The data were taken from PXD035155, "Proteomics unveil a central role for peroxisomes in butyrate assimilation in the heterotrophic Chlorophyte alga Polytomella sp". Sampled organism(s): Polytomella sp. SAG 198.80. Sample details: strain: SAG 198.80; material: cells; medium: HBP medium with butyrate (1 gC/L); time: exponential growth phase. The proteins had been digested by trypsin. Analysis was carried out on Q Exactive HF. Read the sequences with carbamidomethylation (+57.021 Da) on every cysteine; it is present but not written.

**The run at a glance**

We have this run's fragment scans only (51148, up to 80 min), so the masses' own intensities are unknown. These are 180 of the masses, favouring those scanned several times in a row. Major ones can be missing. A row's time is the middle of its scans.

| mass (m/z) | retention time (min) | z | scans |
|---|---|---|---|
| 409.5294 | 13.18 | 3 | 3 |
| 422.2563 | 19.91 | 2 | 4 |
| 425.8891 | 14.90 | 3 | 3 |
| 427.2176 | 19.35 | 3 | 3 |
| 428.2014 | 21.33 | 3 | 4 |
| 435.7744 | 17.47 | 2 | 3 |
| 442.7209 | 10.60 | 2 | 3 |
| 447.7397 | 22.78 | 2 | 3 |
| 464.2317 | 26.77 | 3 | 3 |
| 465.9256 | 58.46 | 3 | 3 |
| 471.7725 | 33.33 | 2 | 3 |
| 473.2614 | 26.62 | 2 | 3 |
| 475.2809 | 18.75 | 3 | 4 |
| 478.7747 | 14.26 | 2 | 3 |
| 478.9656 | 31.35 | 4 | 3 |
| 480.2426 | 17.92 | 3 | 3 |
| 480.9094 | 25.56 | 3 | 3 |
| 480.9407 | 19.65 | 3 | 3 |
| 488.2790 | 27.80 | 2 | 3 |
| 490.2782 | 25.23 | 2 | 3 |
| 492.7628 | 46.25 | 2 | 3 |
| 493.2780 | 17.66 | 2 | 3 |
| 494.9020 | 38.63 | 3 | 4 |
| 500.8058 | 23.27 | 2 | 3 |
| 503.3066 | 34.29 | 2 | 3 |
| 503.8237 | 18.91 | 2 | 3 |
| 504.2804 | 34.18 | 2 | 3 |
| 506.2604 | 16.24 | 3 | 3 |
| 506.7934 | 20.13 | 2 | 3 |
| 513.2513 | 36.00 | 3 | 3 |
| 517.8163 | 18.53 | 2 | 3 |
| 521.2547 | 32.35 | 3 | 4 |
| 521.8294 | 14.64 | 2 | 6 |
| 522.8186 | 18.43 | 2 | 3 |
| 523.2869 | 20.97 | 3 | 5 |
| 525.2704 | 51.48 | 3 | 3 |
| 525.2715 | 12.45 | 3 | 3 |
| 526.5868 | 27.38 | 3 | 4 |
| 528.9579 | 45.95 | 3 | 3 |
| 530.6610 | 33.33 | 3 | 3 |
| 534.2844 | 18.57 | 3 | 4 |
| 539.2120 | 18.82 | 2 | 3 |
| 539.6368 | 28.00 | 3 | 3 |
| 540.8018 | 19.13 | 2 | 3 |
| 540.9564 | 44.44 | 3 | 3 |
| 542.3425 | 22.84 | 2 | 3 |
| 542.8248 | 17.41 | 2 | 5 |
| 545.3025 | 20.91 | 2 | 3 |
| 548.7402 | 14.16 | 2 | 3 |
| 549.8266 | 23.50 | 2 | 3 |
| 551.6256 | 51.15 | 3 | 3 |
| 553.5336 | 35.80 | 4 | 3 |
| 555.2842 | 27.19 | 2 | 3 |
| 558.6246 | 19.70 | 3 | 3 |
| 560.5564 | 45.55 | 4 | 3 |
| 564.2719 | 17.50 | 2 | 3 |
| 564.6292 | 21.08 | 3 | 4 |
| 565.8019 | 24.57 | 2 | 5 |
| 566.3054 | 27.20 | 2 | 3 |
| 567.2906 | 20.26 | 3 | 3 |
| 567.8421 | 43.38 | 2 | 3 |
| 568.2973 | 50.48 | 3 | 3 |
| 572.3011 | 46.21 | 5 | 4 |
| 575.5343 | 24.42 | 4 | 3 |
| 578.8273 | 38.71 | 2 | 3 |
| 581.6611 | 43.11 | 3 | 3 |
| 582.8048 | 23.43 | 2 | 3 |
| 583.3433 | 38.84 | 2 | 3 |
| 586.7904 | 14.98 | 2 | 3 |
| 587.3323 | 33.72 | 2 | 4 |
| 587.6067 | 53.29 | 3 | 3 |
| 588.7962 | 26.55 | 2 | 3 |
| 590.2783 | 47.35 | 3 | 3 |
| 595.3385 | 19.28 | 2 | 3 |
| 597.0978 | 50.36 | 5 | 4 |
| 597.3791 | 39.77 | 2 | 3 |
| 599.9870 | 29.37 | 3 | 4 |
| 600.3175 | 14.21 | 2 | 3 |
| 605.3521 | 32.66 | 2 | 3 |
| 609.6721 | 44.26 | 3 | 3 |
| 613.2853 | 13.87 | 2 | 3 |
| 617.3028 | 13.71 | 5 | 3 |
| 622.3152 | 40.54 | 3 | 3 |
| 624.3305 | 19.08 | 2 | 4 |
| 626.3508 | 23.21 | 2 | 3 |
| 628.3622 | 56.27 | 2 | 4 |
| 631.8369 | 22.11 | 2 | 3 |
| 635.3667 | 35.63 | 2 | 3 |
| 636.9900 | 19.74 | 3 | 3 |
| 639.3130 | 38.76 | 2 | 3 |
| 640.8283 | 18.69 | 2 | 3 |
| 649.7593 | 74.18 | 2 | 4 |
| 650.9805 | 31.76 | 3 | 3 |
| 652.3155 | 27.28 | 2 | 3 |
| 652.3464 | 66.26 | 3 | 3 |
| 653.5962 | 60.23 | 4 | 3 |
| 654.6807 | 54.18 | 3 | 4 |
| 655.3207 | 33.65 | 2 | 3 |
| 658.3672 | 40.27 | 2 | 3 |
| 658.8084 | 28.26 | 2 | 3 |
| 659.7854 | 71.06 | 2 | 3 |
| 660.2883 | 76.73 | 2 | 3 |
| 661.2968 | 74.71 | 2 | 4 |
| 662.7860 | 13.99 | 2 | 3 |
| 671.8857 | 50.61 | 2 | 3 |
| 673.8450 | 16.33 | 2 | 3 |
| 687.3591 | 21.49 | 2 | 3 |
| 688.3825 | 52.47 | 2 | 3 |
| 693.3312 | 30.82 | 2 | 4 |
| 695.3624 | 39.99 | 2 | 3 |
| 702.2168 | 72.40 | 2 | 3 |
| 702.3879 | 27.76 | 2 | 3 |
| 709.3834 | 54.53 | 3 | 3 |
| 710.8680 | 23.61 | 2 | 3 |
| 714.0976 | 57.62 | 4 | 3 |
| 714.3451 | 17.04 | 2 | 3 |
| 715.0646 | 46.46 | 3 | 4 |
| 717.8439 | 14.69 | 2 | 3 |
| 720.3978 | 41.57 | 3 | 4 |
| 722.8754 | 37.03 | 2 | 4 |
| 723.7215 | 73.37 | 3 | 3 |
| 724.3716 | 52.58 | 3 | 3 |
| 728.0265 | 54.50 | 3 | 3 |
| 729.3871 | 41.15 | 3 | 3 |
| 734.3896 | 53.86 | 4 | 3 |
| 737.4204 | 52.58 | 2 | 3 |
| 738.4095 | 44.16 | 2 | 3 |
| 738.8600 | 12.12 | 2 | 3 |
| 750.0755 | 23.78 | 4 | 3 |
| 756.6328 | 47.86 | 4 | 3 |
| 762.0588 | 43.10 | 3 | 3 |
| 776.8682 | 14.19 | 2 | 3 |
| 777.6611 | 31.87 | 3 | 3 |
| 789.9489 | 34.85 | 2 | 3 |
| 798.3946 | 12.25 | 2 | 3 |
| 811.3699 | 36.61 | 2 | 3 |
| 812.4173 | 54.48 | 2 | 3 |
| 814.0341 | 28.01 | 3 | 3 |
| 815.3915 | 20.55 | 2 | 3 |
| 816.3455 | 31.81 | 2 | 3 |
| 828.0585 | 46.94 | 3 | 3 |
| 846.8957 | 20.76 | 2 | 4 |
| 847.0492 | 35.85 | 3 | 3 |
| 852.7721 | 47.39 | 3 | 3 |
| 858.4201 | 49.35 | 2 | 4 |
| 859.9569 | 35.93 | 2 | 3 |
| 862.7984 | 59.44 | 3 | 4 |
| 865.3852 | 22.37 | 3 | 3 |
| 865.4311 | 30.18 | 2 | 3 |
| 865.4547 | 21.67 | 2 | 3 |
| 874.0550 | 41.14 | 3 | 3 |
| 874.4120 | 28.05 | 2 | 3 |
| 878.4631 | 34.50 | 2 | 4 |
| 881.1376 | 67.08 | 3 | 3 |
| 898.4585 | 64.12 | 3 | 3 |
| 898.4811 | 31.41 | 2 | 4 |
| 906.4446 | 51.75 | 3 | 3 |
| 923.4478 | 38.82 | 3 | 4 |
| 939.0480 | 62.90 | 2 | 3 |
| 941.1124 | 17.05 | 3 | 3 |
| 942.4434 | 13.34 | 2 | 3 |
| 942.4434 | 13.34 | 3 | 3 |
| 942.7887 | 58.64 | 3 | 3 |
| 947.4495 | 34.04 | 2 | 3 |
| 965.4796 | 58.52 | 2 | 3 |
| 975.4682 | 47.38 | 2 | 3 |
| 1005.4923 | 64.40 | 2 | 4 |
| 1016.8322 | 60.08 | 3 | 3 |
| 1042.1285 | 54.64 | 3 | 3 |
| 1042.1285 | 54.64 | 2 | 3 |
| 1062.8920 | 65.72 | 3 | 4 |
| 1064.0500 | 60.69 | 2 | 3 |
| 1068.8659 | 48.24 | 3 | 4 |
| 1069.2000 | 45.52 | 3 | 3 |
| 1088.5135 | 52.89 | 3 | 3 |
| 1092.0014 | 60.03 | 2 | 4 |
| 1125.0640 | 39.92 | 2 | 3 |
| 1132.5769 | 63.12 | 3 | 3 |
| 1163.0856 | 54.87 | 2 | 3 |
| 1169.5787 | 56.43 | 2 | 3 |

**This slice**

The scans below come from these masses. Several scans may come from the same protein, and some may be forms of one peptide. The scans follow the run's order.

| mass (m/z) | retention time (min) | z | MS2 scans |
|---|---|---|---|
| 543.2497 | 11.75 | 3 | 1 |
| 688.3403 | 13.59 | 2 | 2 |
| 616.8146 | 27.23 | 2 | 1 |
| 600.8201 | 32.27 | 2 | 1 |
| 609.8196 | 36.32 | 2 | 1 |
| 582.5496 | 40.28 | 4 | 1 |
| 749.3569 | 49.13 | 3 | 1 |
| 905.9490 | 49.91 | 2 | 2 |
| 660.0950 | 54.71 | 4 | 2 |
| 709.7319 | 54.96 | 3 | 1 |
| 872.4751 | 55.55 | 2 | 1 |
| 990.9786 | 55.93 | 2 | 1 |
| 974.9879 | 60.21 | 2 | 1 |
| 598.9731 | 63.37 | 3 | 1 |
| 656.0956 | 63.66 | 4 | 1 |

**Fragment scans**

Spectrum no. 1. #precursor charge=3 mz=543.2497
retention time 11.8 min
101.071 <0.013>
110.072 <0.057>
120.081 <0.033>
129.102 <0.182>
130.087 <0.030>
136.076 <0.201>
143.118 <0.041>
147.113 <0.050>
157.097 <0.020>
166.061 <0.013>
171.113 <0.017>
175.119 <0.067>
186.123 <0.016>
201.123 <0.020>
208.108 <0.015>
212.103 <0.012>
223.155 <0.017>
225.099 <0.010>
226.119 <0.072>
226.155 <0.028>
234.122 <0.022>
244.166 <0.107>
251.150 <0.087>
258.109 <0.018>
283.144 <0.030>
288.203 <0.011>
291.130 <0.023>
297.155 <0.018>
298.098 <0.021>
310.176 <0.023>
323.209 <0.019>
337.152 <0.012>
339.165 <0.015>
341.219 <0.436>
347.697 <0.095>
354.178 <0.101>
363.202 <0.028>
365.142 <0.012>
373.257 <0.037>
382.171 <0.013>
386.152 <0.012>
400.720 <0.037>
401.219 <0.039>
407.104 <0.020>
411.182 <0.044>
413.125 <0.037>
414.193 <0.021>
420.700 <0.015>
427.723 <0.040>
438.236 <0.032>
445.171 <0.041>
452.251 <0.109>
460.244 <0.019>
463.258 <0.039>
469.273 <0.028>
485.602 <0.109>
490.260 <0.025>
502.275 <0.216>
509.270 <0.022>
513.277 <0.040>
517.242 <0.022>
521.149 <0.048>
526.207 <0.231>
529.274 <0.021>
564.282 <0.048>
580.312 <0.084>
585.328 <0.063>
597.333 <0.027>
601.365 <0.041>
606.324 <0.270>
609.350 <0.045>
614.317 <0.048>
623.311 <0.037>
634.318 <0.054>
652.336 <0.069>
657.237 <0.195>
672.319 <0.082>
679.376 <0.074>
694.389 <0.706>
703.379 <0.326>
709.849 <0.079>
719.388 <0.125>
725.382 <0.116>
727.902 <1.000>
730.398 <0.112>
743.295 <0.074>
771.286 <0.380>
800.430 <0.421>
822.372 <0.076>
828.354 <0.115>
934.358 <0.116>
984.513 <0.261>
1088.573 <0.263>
Peptide matches:
#1 LHCDMNYPQQPPK (99%)
Source protein: UBC core domain-containing protein (PPAR00522_LOCUS13827, A0A7S0V6M8, Polytomella parva)
Peak assignments:
- 694.39: y6+
- 341.22: y3+
- 771.29: b6+
- 526.21: b4+
- 136.08: Y immonium
- 129.10: y1-H2O+
- 934.36: b7+
- 452.25: y4-NH3+
- 244.17: y2+
- 354.18: int. PQQ
- 347.70: y6++
- 251.15: b2+
- 580.31: y5-NH3+
- 743.30: a6+
- 110.07: H immonium
- 147.11: y1+
- 521.15: int. CDMN
- 411.18: b3+
- 413.13: int. HCD
- 130.09: y1-NH3+
- 226.16: y2-H2O+
- 469.27: y4+
- 597.33: y5+
- 517.24: int. YPQQ
- 407.10: int. CDM
- 323.21: y3-H2O+
- 171.11: y3++
- 223.16: a2+
- 101.07: Q immonium
- 386.15: b6++

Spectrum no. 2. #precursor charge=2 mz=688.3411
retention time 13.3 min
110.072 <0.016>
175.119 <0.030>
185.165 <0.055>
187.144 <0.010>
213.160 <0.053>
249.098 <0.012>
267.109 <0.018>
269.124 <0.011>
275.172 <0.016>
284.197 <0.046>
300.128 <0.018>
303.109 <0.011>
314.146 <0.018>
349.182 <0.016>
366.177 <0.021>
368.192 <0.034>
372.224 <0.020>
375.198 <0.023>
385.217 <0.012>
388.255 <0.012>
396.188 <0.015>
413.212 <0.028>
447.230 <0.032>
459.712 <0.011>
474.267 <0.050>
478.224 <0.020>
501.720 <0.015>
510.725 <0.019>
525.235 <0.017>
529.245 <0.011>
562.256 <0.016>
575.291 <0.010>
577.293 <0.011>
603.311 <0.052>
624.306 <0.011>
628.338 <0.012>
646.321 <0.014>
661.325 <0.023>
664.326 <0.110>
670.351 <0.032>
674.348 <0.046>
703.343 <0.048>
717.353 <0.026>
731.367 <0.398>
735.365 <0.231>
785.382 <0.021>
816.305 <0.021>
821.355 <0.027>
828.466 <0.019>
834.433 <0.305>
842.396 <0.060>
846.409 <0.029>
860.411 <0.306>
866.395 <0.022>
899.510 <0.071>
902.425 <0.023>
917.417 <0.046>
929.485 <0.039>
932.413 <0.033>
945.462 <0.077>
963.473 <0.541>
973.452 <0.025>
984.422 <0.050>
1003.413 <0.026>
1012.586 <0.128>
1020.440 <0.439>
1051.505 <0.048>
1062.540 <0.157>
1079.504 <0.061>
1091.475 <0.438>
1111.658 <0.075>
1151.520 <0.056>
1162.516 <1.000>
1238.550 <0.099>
Peptide matches:
#1 AGANVEVASVESSR (99%)
Source protein: DJ-1/PfpI domain-containing protein (PPAR00522_LOCUS13917, A0A7S0YN02, Polytomella parva)
Peak assignments:
- 963.47: y9+
- 834.43: y8+
- 735.37: y7+
- 1062.54: y10+
- 664.33: y6+
- 945.46: y9-H2O+
- 175.12: y1+
- 413.21: b5+
- 717.35: y7-H2O+
- 478.22: y4+
- 314.15: b4+
- 525.24: b6-NH3+
- 349.18: y3+
- 396.19: b5-NH3+
- 646.32: y6-H2O+
- 385.22: a5+
- 577.29: y5+
- 624.31: y12++
Apparently also in the isolation window: LVAACEGAEVAER (2+), giving b2+ 213.16, b3+ 284.20, y3+ 375.20, y4+ 474.27, y5+ 603.31, y6+ 674.35, y7+ 731.37, y8+ 860.41, y9+ 1020.44, y10+ 1091.48, y11+ 1162.52

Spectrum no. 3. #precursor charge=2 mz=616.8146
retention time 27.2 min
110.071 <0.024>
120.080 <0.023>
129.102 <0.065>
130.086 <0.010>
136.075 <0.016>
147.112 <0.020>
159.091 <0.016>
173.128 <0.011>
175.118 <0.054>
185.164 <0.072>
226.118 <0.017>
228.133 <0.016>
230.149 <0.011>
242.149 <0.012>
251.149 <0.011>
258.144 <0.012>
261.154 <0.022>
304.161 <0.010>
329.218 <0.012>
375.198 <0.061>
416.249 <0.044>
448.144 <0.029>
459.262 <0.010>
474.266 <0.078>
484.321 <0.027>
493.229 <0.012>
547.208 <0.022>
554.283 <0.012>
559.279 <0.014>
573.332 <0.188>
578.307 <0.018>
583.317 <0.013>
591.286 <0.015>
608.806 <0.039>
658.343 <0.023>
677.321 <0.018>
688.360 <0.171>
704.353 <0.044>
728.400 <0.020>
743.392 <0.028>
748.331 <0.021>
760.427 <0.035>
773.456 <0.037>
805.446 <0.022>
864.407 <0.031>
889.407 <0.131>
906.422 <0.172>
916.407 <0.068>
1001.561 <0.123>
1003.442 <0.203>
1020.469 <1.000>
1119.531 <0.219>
Peptide matches:
#1 LVNW[+31.9898]DVVAER (90%)
Source protein: Superoxide dismutase (PPAR00522_LOCUS9957, A0A7S0YJF9, Polytomella parva)
Peak assignments:
- 1020.47: y8+
- 1119.53: y9+
- 1003.44: y8-NH3+
- 573.33: y5+
- 906.42: y7+
- 688.36: y6+
- 889.41: y7-NH3+
- 474.27: y4+
- 185.16: a2+
- 375.20: y3+
- 175.12: y1+
- 448.14: int. NW[+31.9898]D
- 547.21: int. VNW[+31.9898]D
- 159.09: W immonium
- 304.16: y2+

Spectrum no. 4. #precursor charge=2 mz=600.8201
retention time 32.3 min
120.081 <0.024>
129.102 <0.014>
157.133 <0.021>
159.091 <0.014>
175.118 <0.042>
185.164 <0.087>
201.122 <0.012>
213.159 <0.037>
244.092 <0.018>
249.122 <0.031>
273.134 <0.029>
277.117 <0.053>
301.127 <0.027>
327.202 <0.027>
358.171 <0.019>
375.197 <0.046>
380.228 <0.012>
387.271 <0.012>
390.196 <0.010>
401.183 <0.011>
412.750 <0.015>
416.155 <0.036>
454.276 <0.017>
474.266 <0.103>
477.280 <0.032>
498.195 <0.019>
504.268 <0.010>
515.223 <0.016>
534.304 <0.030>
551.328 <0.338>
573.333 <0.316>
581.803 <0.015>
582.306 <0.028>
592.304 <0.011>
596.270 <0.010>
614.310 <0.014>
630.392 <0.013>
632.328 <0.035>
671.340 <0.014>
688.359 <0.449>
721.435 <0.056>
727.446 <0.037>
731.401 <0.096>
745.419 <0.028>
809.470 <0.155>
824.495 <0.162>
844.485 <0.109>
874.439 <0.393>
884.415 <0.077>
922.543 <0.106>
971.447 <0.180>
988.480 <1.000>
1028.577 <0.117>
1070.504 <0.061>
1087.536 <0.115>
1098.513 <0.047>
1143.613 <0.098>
Against scan 3, the neutral mass is about 31.99 Da lighter. Shared peaks include scan 3's y1+, y3+, y4+, y5+ and y6+. Shifted by that mass: that scan's y7+ to 874.44, y8+ to 988.48.
Peptide matches:
#1 LVNWDVVAER (99%)
Source protein: Superoxide dismutase (PPAR00522_LOCUS9957, A0A7S0YJF9, Polytomella parva)
Peak assignments:
- 988.48: y8+
- 688.36: y6+
- 874.44: y7+
- 573.33: y5+
- 971.45: y8-NH3+
- 474.27: y4+
- 185.16: a2+
- 375.20: y3+
- 175.12: y1+
- 213.16: b2+
- 416.16: int. NWD
- 273.13: int. NW-CO
- 327.20: b3+
- 301.13: int. NW
- 358.17: y3-NH3+
- 515.22: int. VNWD
- 671.34: y6-NH3+
- 159.09: W immonium
- 401.18: int. WDV
- 592.30: precursor-NH3++

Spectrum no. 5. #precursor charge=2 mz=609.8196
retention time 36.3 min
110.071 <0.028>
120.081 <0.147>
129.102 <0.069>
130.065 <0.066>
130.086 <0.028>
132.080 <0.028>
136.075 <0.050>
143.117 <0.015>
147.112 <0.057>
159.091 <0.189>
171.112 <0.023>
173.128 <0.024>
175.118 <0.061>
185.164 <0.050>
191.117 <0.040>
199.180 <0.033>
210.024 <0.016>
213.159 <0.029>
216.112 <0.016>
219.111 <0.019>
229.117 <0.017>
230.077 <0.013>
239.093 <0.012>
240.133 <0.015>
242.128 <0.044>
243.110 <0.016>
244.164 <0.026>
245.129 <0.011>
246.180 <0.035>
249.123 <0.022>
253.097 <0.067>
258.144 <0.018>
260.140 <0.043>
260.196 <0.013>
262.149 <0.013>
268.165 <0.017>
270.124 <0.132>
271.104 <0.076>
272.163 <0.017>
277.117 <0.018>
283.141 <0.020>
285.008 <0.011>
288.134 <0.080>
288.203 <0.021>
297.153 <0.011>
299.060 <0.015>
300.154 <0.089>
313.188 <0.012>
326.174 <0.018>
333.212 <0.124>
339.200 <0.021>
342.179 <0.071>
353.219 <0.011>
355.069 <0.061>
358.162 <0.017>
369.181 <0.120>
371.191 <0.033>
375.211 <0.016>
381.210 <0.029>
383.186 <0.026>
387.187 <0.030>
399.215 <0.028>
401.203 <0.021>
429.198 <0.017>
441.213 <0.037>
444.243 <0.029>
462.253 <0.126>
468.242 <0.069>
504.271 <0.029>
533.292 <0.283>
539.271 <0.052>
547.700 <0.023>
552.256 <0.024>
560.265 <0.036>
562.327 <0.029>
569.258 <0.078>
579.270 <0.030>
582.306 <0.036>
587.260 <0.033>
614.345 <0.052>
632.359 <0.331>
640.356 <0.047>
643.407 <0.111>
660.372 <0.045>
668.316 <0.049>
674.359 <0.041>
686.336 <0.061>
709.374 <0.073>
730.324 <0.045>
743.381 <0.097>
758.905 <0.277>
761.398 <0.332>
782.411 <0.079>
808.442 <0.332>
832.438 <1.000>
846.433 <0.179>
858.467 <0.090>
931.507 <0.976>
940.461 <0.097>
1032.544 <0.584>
Peptide matches:
#1 WTVAEVAESVK (99%)
Source protein: Enoyl-ACP reductase (PPAR00522_LOCUS22069, A0A7S0VLZ7, Polytomella parva)
Peak assignments:
- 832.44: y8+
- 931.51: y9+
- 1032.54: y10+
- 761.40: y7+
- 632.36: y6+
- 533.29: y5+
- 159.09: W immonium
- 270.12: b2-H2O+
- 462.25: y4+
- 333.21: y3+
- 300.15: int. VAE
- 288.13: b2+
- 129.10: y1-H2O+
- 147.11: y1+
- 614.35: y6-H2O+
- 260.14: a2+
- 246.18: y2+
- 371.19: int. AEVA
- 387.19: int. VAES
- 444.24: y4-H2O+
- 130.09: y1-NH3+
- 171.11: int. VA
- 401.20: int. TVAE
- 258.14: y5-H2O++
- 229.12: int. EV
- 429.20: int. EVAE
- 143.12: int. VA-CO

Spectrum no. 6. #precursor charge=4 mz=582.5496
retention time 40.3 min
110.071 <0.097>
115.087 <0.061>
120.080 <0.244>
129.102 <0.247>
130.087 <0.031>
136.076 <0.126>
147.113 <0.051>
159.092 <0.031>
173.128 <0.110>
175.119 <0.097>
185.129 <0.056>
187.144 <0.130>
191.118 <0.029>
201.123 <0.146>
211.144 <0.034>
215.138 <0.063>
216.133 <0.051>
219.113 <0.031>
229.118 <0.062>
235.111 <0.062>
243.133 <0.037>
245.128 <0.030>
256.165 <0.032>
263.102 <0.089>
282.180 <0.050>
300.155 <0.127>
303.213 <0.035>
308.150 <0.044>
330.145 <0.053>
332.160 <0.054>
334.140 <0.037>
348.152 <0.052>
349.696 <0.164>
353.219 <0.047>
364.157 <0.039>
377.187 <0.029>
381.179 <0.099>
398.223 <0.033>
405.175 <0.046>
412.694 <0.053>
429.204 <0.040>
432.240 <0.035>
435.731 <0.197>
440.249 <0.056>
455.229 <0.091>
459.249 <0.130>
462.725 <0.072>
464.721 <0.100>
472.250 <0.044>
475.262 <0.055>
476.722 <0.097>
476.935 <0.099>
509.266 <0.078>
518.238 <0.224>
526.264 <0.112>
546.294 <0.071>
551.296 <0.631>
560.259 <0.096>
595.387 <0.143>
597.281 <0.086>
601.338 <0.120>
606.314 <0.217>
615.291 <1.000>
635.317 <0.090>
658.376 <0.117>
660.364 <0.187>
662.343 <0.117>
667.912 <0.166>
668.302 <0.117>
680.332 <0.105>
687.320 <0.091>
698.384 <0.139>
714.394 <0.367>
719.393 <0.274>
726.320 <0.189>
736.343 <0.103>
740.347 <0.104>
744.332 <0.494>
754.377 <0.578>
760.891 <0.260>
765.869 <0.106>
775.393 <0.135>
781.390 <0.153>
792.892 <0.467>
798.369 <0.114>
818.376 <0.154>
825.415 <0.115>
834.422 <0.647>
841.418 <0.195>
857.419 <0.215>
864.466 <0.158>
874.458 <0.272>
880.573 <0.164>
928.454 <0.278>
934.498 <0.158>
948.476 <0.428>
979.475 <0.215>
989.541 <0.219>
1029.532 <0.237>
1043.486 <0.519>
Peptide matches:
#1 AAFDLKPPPYALDALEPHM[+15.9949]SK (99%)
Source protein: Superoxide dismutase (PPAR00522_LOCUS9957, A0A7S0YJF9, Polytomella parva)
Peak assignments:
- 615.29: y5+
- 551.30: y5-CH4SO+
- 1043.49: y9+
- 744.33: y6+
- 792.89: y14++
- 928.45: y8+
- 760.89: y14-CH4SO++
- 129.10: y1-H2O+
- 120.08: F immonium
- 518.24: y4+
- 857.42: y7+
- 841.42: y15++
- 726.32: y6-H2O+
- 300.16: int. ALD
- 136.08: Y immonium
- 526.26: int. PPPYA
- 680.33: y6-CH4SO+
- 381.18: y3+
- 110.07: H immonium
- 687.32: y12-NH3++
- 455.23: int. PPPY
- 597.28: y5-H2O+
- 115.09: a2+
- 332.16: int. PYA
- 216.13: y2-H2O+
- 147.11: y1+
- 405.18: b4+
- 308.15: y5++
- 364.16: y3-NH3+
- 334.14: int. AFD
- 130.09: y1-NH3+

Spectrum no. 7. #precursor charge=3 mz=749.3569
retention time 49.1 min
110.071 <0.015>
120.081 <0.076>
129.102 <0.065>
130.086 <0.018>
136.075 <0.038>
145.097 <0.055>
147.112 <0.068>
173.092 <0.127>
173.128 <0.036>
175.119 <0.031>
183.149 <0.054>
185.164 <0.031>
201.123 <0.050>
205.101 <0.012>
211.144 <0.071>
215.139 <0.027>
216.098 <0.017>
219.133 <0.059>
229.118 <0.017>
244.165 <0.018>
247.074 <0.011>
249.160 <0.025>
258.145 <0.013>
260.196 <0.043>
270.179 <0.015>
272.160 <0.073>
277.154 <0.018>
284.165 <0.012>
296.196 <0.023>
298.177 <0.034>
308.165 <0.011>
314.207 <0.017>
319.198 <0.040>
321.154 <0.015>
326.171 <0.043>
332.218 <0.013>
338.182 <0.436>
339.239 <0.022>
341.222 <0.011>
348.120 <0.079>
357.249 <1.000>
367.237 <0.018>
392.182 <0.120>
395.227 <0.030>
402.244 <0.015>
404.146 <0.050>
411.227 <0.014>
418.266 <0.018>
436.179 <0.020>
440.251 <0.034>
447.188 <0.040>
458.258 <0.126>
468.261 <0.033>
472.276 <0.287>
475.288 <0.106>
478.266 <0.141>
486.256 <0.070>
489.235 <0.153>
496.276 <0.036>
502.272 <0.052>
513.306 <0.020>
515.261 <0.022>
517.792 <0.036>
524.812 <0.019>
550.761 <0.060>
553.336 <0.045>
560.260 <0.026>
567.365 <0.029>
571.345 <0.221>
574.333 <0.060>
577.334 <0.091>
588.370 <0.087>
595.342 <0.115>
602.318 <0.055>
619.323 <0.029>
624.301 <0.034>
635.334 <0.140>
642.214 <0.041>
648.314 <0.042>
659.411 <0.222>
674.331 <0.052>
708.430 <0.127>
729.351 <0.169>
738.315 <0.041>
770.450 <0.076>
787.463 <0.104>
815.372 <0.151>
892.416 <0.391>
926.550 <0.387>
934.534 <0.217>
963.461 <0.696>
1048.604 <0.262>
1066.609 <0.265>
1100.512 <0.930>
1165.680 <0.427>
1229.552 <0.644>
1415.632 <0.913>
Peptide matches:
#1 TAVLTMDVWEHAYYIDYR (99%)
Source protein: Superoxide dismutase (PPAR00522_LOCUS9957, A0A7S0YJF9, Polytomella parva)
Peak assignments:
- 1100.51: y8+
- 1415.63: y10+
- 963.46: y7+
- 1229.55: y9+
- 338.18: y2+
- 892.42: y6+
- 729.35: y5+
- 815.37: y12++
- 173.09: b2+
- 392.18: int. YID
- 348.12: int. TMD
- 272.16: b3+
- 550.76: y8++
- 145.10: a2+
- 201.12: int. ID-CO
- 447.19: int. TMDV
- 136.08: Y immonium
- 175.12: y1+
- 215.14: int. LT
- 249.16: int. YI-CO
- 296.20: int. VLT-H2O
- 436.18: y3-NH3+
- 244.17: a3+
- 367.24: b4-H2O+
- 277.15: int. YI
- 229.12: int. ID
- 314.21: int. VLT
- 110.07: H immonium
- 321.15: y2-NH3+
- 247.07: int. MD

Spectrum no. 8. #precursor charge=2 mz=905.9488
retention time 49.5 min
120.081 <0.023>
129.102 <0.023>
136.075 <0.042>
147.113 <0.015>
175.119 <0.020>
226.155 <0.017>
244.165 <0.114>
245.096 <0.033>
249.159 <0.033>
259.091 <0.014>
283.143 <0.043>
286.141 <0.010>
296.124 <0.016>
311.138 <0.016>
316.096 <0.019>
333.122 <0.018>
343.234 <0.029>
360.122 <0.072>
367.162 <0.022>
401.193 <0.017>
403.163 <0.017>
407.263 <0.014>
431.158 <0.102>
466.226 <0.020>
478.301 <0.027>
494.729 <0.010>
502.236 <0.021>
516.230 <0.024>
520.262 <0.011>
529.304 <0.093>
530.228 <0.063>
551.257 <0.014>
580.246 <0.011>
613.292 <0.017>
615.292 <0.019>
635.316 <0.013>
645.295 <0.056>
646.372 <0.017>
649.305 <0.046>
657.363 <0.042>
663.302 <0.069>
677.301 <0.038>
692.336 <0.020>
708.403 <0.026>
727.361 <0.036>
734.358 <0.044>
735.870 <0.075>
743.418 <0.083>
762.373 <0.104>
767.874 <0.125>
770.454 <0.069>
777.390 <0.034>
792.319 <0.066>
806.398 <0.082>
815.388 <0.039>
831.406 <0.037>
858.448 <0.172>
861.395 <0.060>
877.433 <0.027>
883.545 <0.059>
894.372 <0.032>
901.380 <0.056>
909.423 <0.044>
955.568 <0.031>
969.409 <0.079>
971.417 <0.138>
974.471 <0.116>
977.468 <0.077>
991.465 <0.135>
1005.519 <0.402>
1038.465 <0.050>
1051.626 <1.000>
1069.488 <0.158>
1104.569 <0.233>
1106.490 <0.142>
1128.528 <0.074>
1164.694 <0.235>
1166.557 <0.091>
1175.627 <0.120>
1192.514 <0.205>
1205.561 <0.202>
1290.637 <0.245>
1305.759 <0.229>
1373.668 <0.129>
Peptide matches:
#1 IYPM[+15.9949]DAVFDTLADVPK (99%)
Source protein: Enoyl-ACP reductase (PPAR00522_LOCUS22069, A0A7S0VLZ7, Polytomella parva)
Peak assignments:
- 1005.52: y9+
- 1290.64: y12+
- 858.45: y8+
- 767.87: y14++
- 1175.63: y11+
- 244.17: y2+
- 431.16: int. PM[+15.9949]DA
- 529.30: y5+
- 743.42: y7+
- 735.87: y14-CH4SO++
- 360.12: int. PM[+15.9949]D
- 530.23: int. PM[+15.9949]DAV
- 136.08: Y immonium
- 249.16: a2+
- 343.23: y3+
- 129.10: y1-H2O+
- 120.08: F immonium
- 226.16: y2-H2O+
- 147.11: y1+
- 286.14: int. DAV

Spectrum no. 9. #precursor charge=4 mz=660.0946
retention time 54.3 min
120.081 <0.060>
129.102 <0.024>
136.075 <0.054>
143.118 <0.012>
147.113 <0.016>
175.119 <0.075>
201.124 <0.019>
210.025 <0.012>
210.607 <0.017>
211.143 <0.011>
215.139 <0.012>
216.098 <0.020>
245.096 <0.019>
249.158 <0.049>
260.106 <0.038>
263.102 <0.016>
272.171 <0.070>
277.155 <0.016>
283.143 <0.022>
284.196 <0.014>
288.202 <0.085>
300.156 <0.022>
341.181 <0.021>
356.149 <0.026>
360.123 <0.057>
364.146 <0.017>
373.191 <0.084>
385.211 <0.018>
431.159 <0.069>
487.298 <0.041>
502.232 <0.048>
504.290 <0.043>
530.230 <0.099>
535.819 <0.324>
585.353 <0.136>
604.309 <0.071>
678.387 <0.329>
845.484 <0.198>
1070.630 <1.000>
Peptide matches:
#1 IYPM[+15.9949]DAVFDTLADVPKDILSNKR (90%)
Source protein: Enoyl-ACP reductase (PPAR00522_LOCUS22069, A0A7S0VLZ7, Polytomella parva)
Peak assignments:
- 1070.63: y9+
- 678.39: y12++
- 535.82: y9++
- 845.48: y7+
- 585.35: y10++
- 530.23: int. PM[+15.9949]DAV
- 175.12: y1+
- 431.16: int. PM[+15.9949]DA
- 120.08: F immonium
- 360.12: int. PM[+15.9949]D
- 136.08: Y immonium
- 249.16: a2+
- 504.29: y4+
- 487.30: y8++
- 300.16: int. LAD
- 341.18: int. PKD
- 201.12: int. LS
- 245.10: int. PM[+15.9949]
- 263.10: int. FD
- 277.16: b2+
- 215.14: int. TL

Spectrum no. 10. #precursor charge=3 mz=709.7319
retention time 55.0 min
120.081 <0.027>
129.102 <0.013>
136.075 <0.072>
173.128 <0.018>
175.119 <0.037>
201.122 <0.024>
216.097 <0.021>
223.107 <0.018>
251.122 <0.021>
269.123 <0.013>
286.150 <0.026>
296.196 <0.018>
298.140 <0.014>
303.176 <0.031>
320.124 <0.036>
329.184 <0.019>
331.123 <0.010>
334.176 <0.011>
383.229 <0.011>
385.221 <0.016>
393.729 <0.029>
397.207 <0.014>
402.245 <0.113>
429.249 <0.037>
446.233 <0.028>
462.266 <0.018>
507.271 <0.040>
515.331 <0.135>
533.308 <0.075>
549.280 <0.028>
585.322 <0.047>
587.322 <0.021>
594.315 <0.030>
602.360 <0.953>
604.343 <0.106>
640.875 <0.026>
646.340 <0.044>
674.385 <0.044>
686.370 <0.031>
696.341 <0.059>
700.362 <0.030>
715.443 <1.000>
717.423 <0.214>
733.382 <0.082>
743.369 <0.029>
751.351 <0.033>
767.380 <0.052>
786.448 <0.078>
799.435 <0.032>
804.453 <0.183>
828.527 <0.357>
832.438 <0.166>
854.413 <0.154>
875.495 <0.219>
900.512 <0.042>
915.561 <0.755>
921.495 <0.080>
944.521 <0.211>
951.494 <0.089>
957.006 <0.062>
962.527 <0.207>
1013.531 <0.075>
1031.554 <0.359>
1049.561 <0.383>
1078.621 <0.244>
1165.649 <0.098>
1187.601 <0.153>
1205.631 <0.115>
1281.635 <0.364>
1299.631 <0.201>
Peptide matches:
#1 KGYLAALSASSYSLISLVQR (99%)
Source protein: Enoyl-ACP reductase (PPAR00522_LOCUS22069, A0A7S0VLZ7, Polytomella parva)
Peak assignments:
- 715.44: y6+
- 602.36: y5+
- 915.56: y8+
- 1049.56: b11+
- 1281.64: b13-H2O+
- 1031.55: b11-H2O+
- 828.53: y7+
- 1078.62: y9+
- 875.50: b9+
- 717.42: b7+
- 944.52: b10-H2O+
- 962.53: b10+
- 804.45: b8+
- 515.33: y4+
- 402.25: y3+
- 604.34: b6+
- 1165.65: y10+
- 786.45: b8-H2O+
- 533.31: b5+
- 136.08: Y immonium
- 175.12: y1+
- 429.25: b9-H2O++
- 303.18: y2+
- 393.73: b8-H2O++
- 286.15: y2-NH3+
- 201.12: int. LS
- 587.32: b6-NH3+
- 462.27: b4+
- 173.13: int. LS-CO
- 385.22: y3-NH3+
- 334.18: int. GYL

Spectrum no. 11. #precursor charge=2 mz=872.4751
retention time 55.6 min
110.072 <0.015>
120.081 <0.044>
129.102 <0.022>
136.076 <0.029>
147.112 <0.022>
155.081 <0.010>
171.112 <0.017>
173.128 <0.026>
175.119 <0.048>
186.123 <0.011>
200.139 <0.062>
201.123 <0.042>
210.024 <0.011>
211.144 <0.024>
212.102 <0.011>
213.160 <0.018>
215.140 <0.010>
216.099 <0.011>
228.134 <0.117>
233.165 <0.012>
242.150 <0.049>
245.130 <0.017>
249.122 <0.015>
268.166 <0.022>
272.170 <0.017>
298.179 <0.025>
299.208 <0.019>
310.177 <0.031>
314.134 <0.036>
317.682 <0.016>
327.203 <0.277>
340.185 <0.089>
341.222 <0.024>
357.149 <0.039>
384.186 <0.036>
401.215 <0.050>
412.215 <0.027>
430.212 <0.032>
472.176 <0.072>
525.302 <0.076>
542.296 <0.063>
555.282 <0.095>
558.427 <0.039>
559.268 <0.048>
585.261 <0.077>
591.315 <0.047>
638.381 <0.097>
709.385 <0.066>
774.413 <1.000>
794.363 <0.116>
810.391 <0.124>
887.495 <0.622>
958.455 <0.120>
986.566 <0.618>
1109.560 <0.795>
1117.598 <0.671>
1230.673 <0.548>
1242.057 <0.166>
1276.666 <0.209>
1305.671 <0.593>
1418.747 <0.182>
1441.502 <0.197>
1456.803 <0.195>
Peptide matches:
#1 SLSPELMVLPYLPER (99%)
Source protein: ATP-dependent (S)-NAD(P)H-hydrate dehydratase (PPAR00522_LOCUS1910, A0A7S0YE54, Polytomella parva)
Peak assignments:
- 774.41: y6+
- 1117.60: y9+
- 887.50: y7+
- 986.57: y8+
- 340.19: int. PEL
- 401.22: y3+
- 175.12: y1+
- 201.12: b2+
- 314.13: int. SPE
- 384.19: y3-NH3+
- 136.08: Y immonium
- 173.13: a2+
- 211.14: int. LP
- 213.16: int. VL
- 245.13: int. LM

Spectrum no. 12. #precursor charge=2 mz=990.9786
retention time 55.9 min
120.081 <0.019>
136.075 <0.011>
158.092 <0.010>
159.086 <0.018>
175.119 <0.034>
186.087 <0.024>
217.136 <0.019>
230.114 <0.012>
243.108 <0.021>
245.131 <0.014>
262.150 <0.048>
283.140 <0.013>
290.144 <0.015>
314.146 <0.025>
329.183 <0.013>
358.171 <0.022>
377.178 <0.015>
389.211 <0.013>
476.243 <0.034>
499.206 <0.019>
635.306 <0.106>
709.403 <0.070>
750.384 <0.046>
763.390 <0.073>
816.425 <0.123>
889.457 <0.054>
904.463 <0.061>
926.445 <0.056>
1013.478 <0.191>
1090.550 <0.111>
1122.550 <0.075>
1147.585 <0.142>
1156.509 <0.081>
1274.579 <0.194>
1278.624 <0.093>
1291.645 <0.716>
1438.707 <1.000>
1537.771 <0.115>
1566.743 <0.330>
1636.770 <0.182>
Peptide matches:
#1 NAGATQFGSGWAW[+31.9898]LLVDR (50%)
#2 NAGATQFGSGW[+31.9898]AWLLVDR (35%)
The peaks do not settle the modification site.
Source protein: Superoxide dismutase (PPAR00522_LOCUS9957, A0A7S0YJF9, Polytomella parva)
Peak assignments (first sequence):
- 1438.71: y12+
- 1291.65: y11+
- 1147.59: y9+
- 816.43: y6-NH3+
- 175.12: y1+
- 314.15: b4+
- 186.09: b2+
- 358.17: int. GATQ
- 243.11: b3+
- 120.08: F immonium
- 377.18: int. TQF
- 290.14: y2+
- 389.21: y3+
- 230.11: int. TQ
- 158.09: a2+

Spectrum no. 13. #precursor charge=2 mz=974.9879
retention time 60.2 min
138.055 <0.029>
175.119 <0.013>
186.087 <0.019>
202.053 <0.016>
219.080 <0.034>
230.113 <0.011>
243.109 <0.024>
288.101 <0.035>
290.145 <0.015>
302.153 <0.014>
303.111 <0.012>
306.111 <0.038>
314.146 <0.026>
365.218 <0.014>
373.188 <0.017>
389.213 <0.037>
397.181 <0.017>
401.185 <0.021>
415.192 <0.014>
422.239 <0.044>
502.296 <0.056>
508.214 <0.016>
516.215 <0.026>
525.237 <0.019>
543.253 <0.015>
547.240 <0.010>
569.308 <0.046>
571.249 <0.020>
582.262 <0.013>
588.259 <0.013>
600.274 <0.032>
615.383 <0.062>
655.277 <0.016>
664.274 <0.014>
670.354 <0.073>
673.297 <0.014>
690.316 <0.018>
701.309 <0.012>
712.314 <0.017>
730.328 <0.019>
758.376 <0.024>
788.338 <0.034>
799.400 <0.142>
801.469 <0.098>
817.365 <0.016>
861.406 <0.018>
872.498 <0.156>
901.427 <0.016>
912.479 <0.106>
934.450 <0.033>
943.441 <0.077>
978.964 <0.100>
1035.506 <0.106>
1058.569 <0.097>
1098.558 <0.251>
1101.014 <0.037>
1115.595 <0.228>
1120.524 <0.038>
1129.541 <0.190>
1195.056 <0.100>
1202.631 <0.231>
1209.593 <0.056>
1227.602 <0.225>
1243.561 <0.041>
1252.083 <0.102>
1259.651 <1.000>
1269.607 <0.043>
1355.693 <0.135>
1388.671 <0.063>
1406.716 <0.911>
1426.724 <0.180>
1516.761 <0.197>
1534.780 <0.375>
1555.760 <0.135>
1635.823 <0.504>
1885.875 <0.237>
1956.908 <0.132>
Peptide matches:
#1 NAGATQFGSGWAWLLVDR (99%)
Source protein: Superoxide dismutase (PPAR00522_LOCUS9957, A0A7S0YJF9, Polytomella parva)
Peak assignments:
- 1259.65: y11+
- 1406.72: y12+
- 1635.82: y14+
- 1534.78: y13+
- 1098.56: y9-NH3+
- 1202.63: y10+
- 1115.60: y9+
- 1516.76: y13-H2O+
- 872.50: y7+
- 801.47: y6+
- 1058.57: y8+
- 615.38: y5+
- 502.30: y4+
- 389.21: y3+
- 314.15: b4+
- 243.11: b3+
- 186.09: b2+
- 525.24: b6-H2O+
- 690.32: b7+
- 397.18: b5-H2O+
- 290.15: y2+
- 543.25: b6+
- 415.19: b5+
- 673.30: b7-NH3+
- 175.12: y1+
- 230.11: int. TQ

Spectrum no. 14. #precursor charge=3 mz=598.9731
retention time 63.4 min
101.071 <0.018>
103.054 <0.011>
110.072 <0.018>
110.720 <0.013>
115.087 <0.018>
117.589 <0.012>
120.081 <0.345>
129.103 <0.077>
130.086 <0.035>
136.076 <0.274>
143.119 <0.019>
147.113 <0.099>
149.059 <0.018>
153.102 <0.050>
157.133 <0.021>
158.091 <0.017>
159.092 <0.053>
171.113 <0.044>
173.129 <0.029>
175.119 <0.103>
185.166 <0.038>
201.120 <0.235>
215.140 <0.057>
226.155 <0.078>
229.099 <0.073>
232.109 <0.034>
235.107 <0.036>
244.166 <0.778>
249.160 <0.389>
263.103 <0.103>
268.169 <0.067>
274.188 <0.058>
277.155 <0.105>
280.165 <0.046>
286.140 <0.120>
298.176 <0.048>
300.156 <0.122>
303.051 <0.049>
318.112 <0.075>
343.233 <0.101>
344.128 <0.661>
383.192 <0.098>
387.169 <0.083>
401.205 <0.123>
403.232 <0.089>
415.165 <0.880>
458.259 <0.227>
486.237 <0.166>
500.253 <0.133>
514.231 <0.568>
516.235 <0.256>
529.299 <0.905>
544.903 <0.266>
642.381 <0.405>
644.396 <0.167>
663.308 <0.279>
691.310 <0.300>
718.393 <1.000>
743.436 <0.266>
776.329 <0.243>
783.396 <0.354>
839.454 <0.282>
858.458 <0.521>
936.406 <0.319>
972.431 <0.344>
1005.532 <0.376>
Compared with scan 8, this peptide measures about 15.99 Da lighter. The peaks in common include that scan's y1+, y2+, y3+, y5+, y8+ and y9+.
Peptide matches:
#1 IYPMDAVFDTLADVPK (99%)
Source protein: Enoyl-ACP reductase (PPAR00522_LOCUS22069, A0A7S0VLZ7, Polytomella parva)
Peak assignments:
- 529.30: y5+
- 415.17: int. PMDA
- 244.17: y2+
- 344.13: int. PMD
- 514.23: int. PMDAV
- 858.46: y8+
- 642.38: y6+
- 249.16: a2+
- 1005.53: y9+
- 120.08: F immonium
- 691.31: b6+
- 136.08: Y immonium
- 743.44: y7+
- 458.26: y4+
- 401.21: int. DTLA
- 300.16: int. LAD
- 286.14: int. DAV
- 277.16: b2+
- 343.23: y3+
- 147.11: y1+
- 383.19: int. ADVP
- 226.16: y2-H2O+
- 129.10: y1-H2O+
- 318.11: int. MDA
- 130.09: y1-NH3+

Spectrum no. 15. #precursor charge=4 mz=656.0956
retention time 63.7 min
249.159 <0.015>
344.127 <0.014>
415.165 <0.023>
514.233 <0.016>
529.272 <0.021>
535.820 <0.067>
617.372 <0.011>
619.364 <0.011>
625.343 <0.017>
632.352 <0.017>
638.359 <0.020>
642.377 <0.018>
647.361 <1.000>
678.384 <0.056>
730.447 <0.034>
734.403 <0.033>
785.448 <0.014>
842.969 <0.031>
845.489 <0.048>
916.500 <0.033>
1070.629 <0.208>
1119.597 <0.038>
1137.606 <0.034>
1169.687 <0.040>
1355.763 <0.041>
Relative to scan 9, the neutral mass is about 16.00 Da lighter. Recurring here: scan 9's y7+, y9+, y9++ and y12++.
Peptide matches:
#1 IYPMDAVFDTLADVPKDILSNKR (90%)
Source protein: Enoyl-ACP reductase (PPAR00522_LOCUS22069, A0A7S0VLZ7, Polytomella parva)
Peak assignments:
- 1070.63: y9+
- 535.82: y9++
- 678.38: y12++
- 845.49: y7+
- 1355.76: y12+
- 1169.69: y10+
- 730.45: y6+
- 916.50: y16++
- 842.97: y15++
- 415.17: int. PMDA
- 514.23: int. PMDAV
- 249.16: a2+
- 344.13: int. PMD
- 785.45: y14++
- 617.37: y5+

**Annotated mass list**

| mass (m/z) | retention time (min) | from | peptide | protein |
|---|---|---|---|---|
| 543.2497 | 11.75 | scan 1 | LHCDMNYPQQPPK | UBC core domain-containing protein (A0A7S0V6M8) |
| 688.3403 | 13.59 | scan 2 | AGANVEVASVESSR | DJ-1/PfpI domain-containing protein (A0A7S0YN02) |
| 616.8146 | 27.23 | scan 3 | LVNW[+31.9898]DVVAER | Superoxide dismutase (A0A7S0YJF9) |
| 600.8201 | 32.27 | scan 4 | LVNWDVVAER | Superoxide dismutase (A0A7S0YJF9) |
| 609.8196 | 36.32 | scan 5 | WTVAEVAESVK | Enoyl-ACP reductase (A0A7S0VLZ7) |
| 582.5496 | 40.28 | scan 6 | AAFDLKPPPYALDALEPHM[+15.9949]SK | Superoxide dismutase (A0A7S0YJF9) |
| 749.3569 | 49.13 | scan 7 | TAVLTMDVWEHAYYIDYR | Superoxide dismutase (A0A7S0YJF9) |
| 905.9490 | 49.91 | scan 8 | IYPM[+15.9949]DAVFDTLADVPK | Enoyl-ACP reductase (A0A7S0VLZ7) |
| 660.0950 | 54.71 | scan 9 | IYPM[+15.9949]DAVFDTLADVPKDILSNKR | Enoyl-ACP reductase (A0A7S0VLZ7) |
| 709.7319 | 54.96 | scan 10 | KGYLAALSASSYSLISLVQR | Enoyl-ACP reductase (A0A7S0VLZ7) |
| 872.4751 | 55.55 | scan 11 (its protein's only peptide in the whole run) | SLSPELMVLPYLPER | ATP-dependent (S)-NAD(P)H-hydrate dehydratase (A0A7S0YE54) (rests on one peptide) |
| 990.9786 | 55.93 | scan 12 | NAGATQFGSGWAW[+31.9898]LLVDR (site uncertain) | Superoxide dismutase (A0A7S0YJF9) |
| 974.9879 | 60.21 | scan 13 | NAGATQFGSGWAWLLVDR | Superoxide dismutase (A0A7S0YJF9) |
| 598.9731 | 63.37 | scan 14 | IYPMDAVFDTLADVPK | Enoyl-ACP reductase (A0A7S0VLZ7) |
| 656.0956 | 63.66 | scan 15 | IYPMDAVFDTLADVPKDILSNKR | Enoyl-ACP reductase (A0A7S0VLZ7) |

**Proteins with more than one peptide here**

- Scans 3, 4, 6, 7, 12 and 13: 4 peptides of Superoxide dismutase (PPAR00522_LOCUS9957, A0A7S0YJF9, Polytomella parva). These scans cover residues 37-57, 154-171, 192-209 and 223-232 of its 238 residues.
- Scans 5, 8, 9, 10, 14 and 15: 4 peptides of Enoyl-ACP reductase (PPAR00522_LOCUS22069, A0A7S0VLZ7, Polytomella parva). These scans cover residues 153-175, 182-192 and 221-240 of its 380 residues.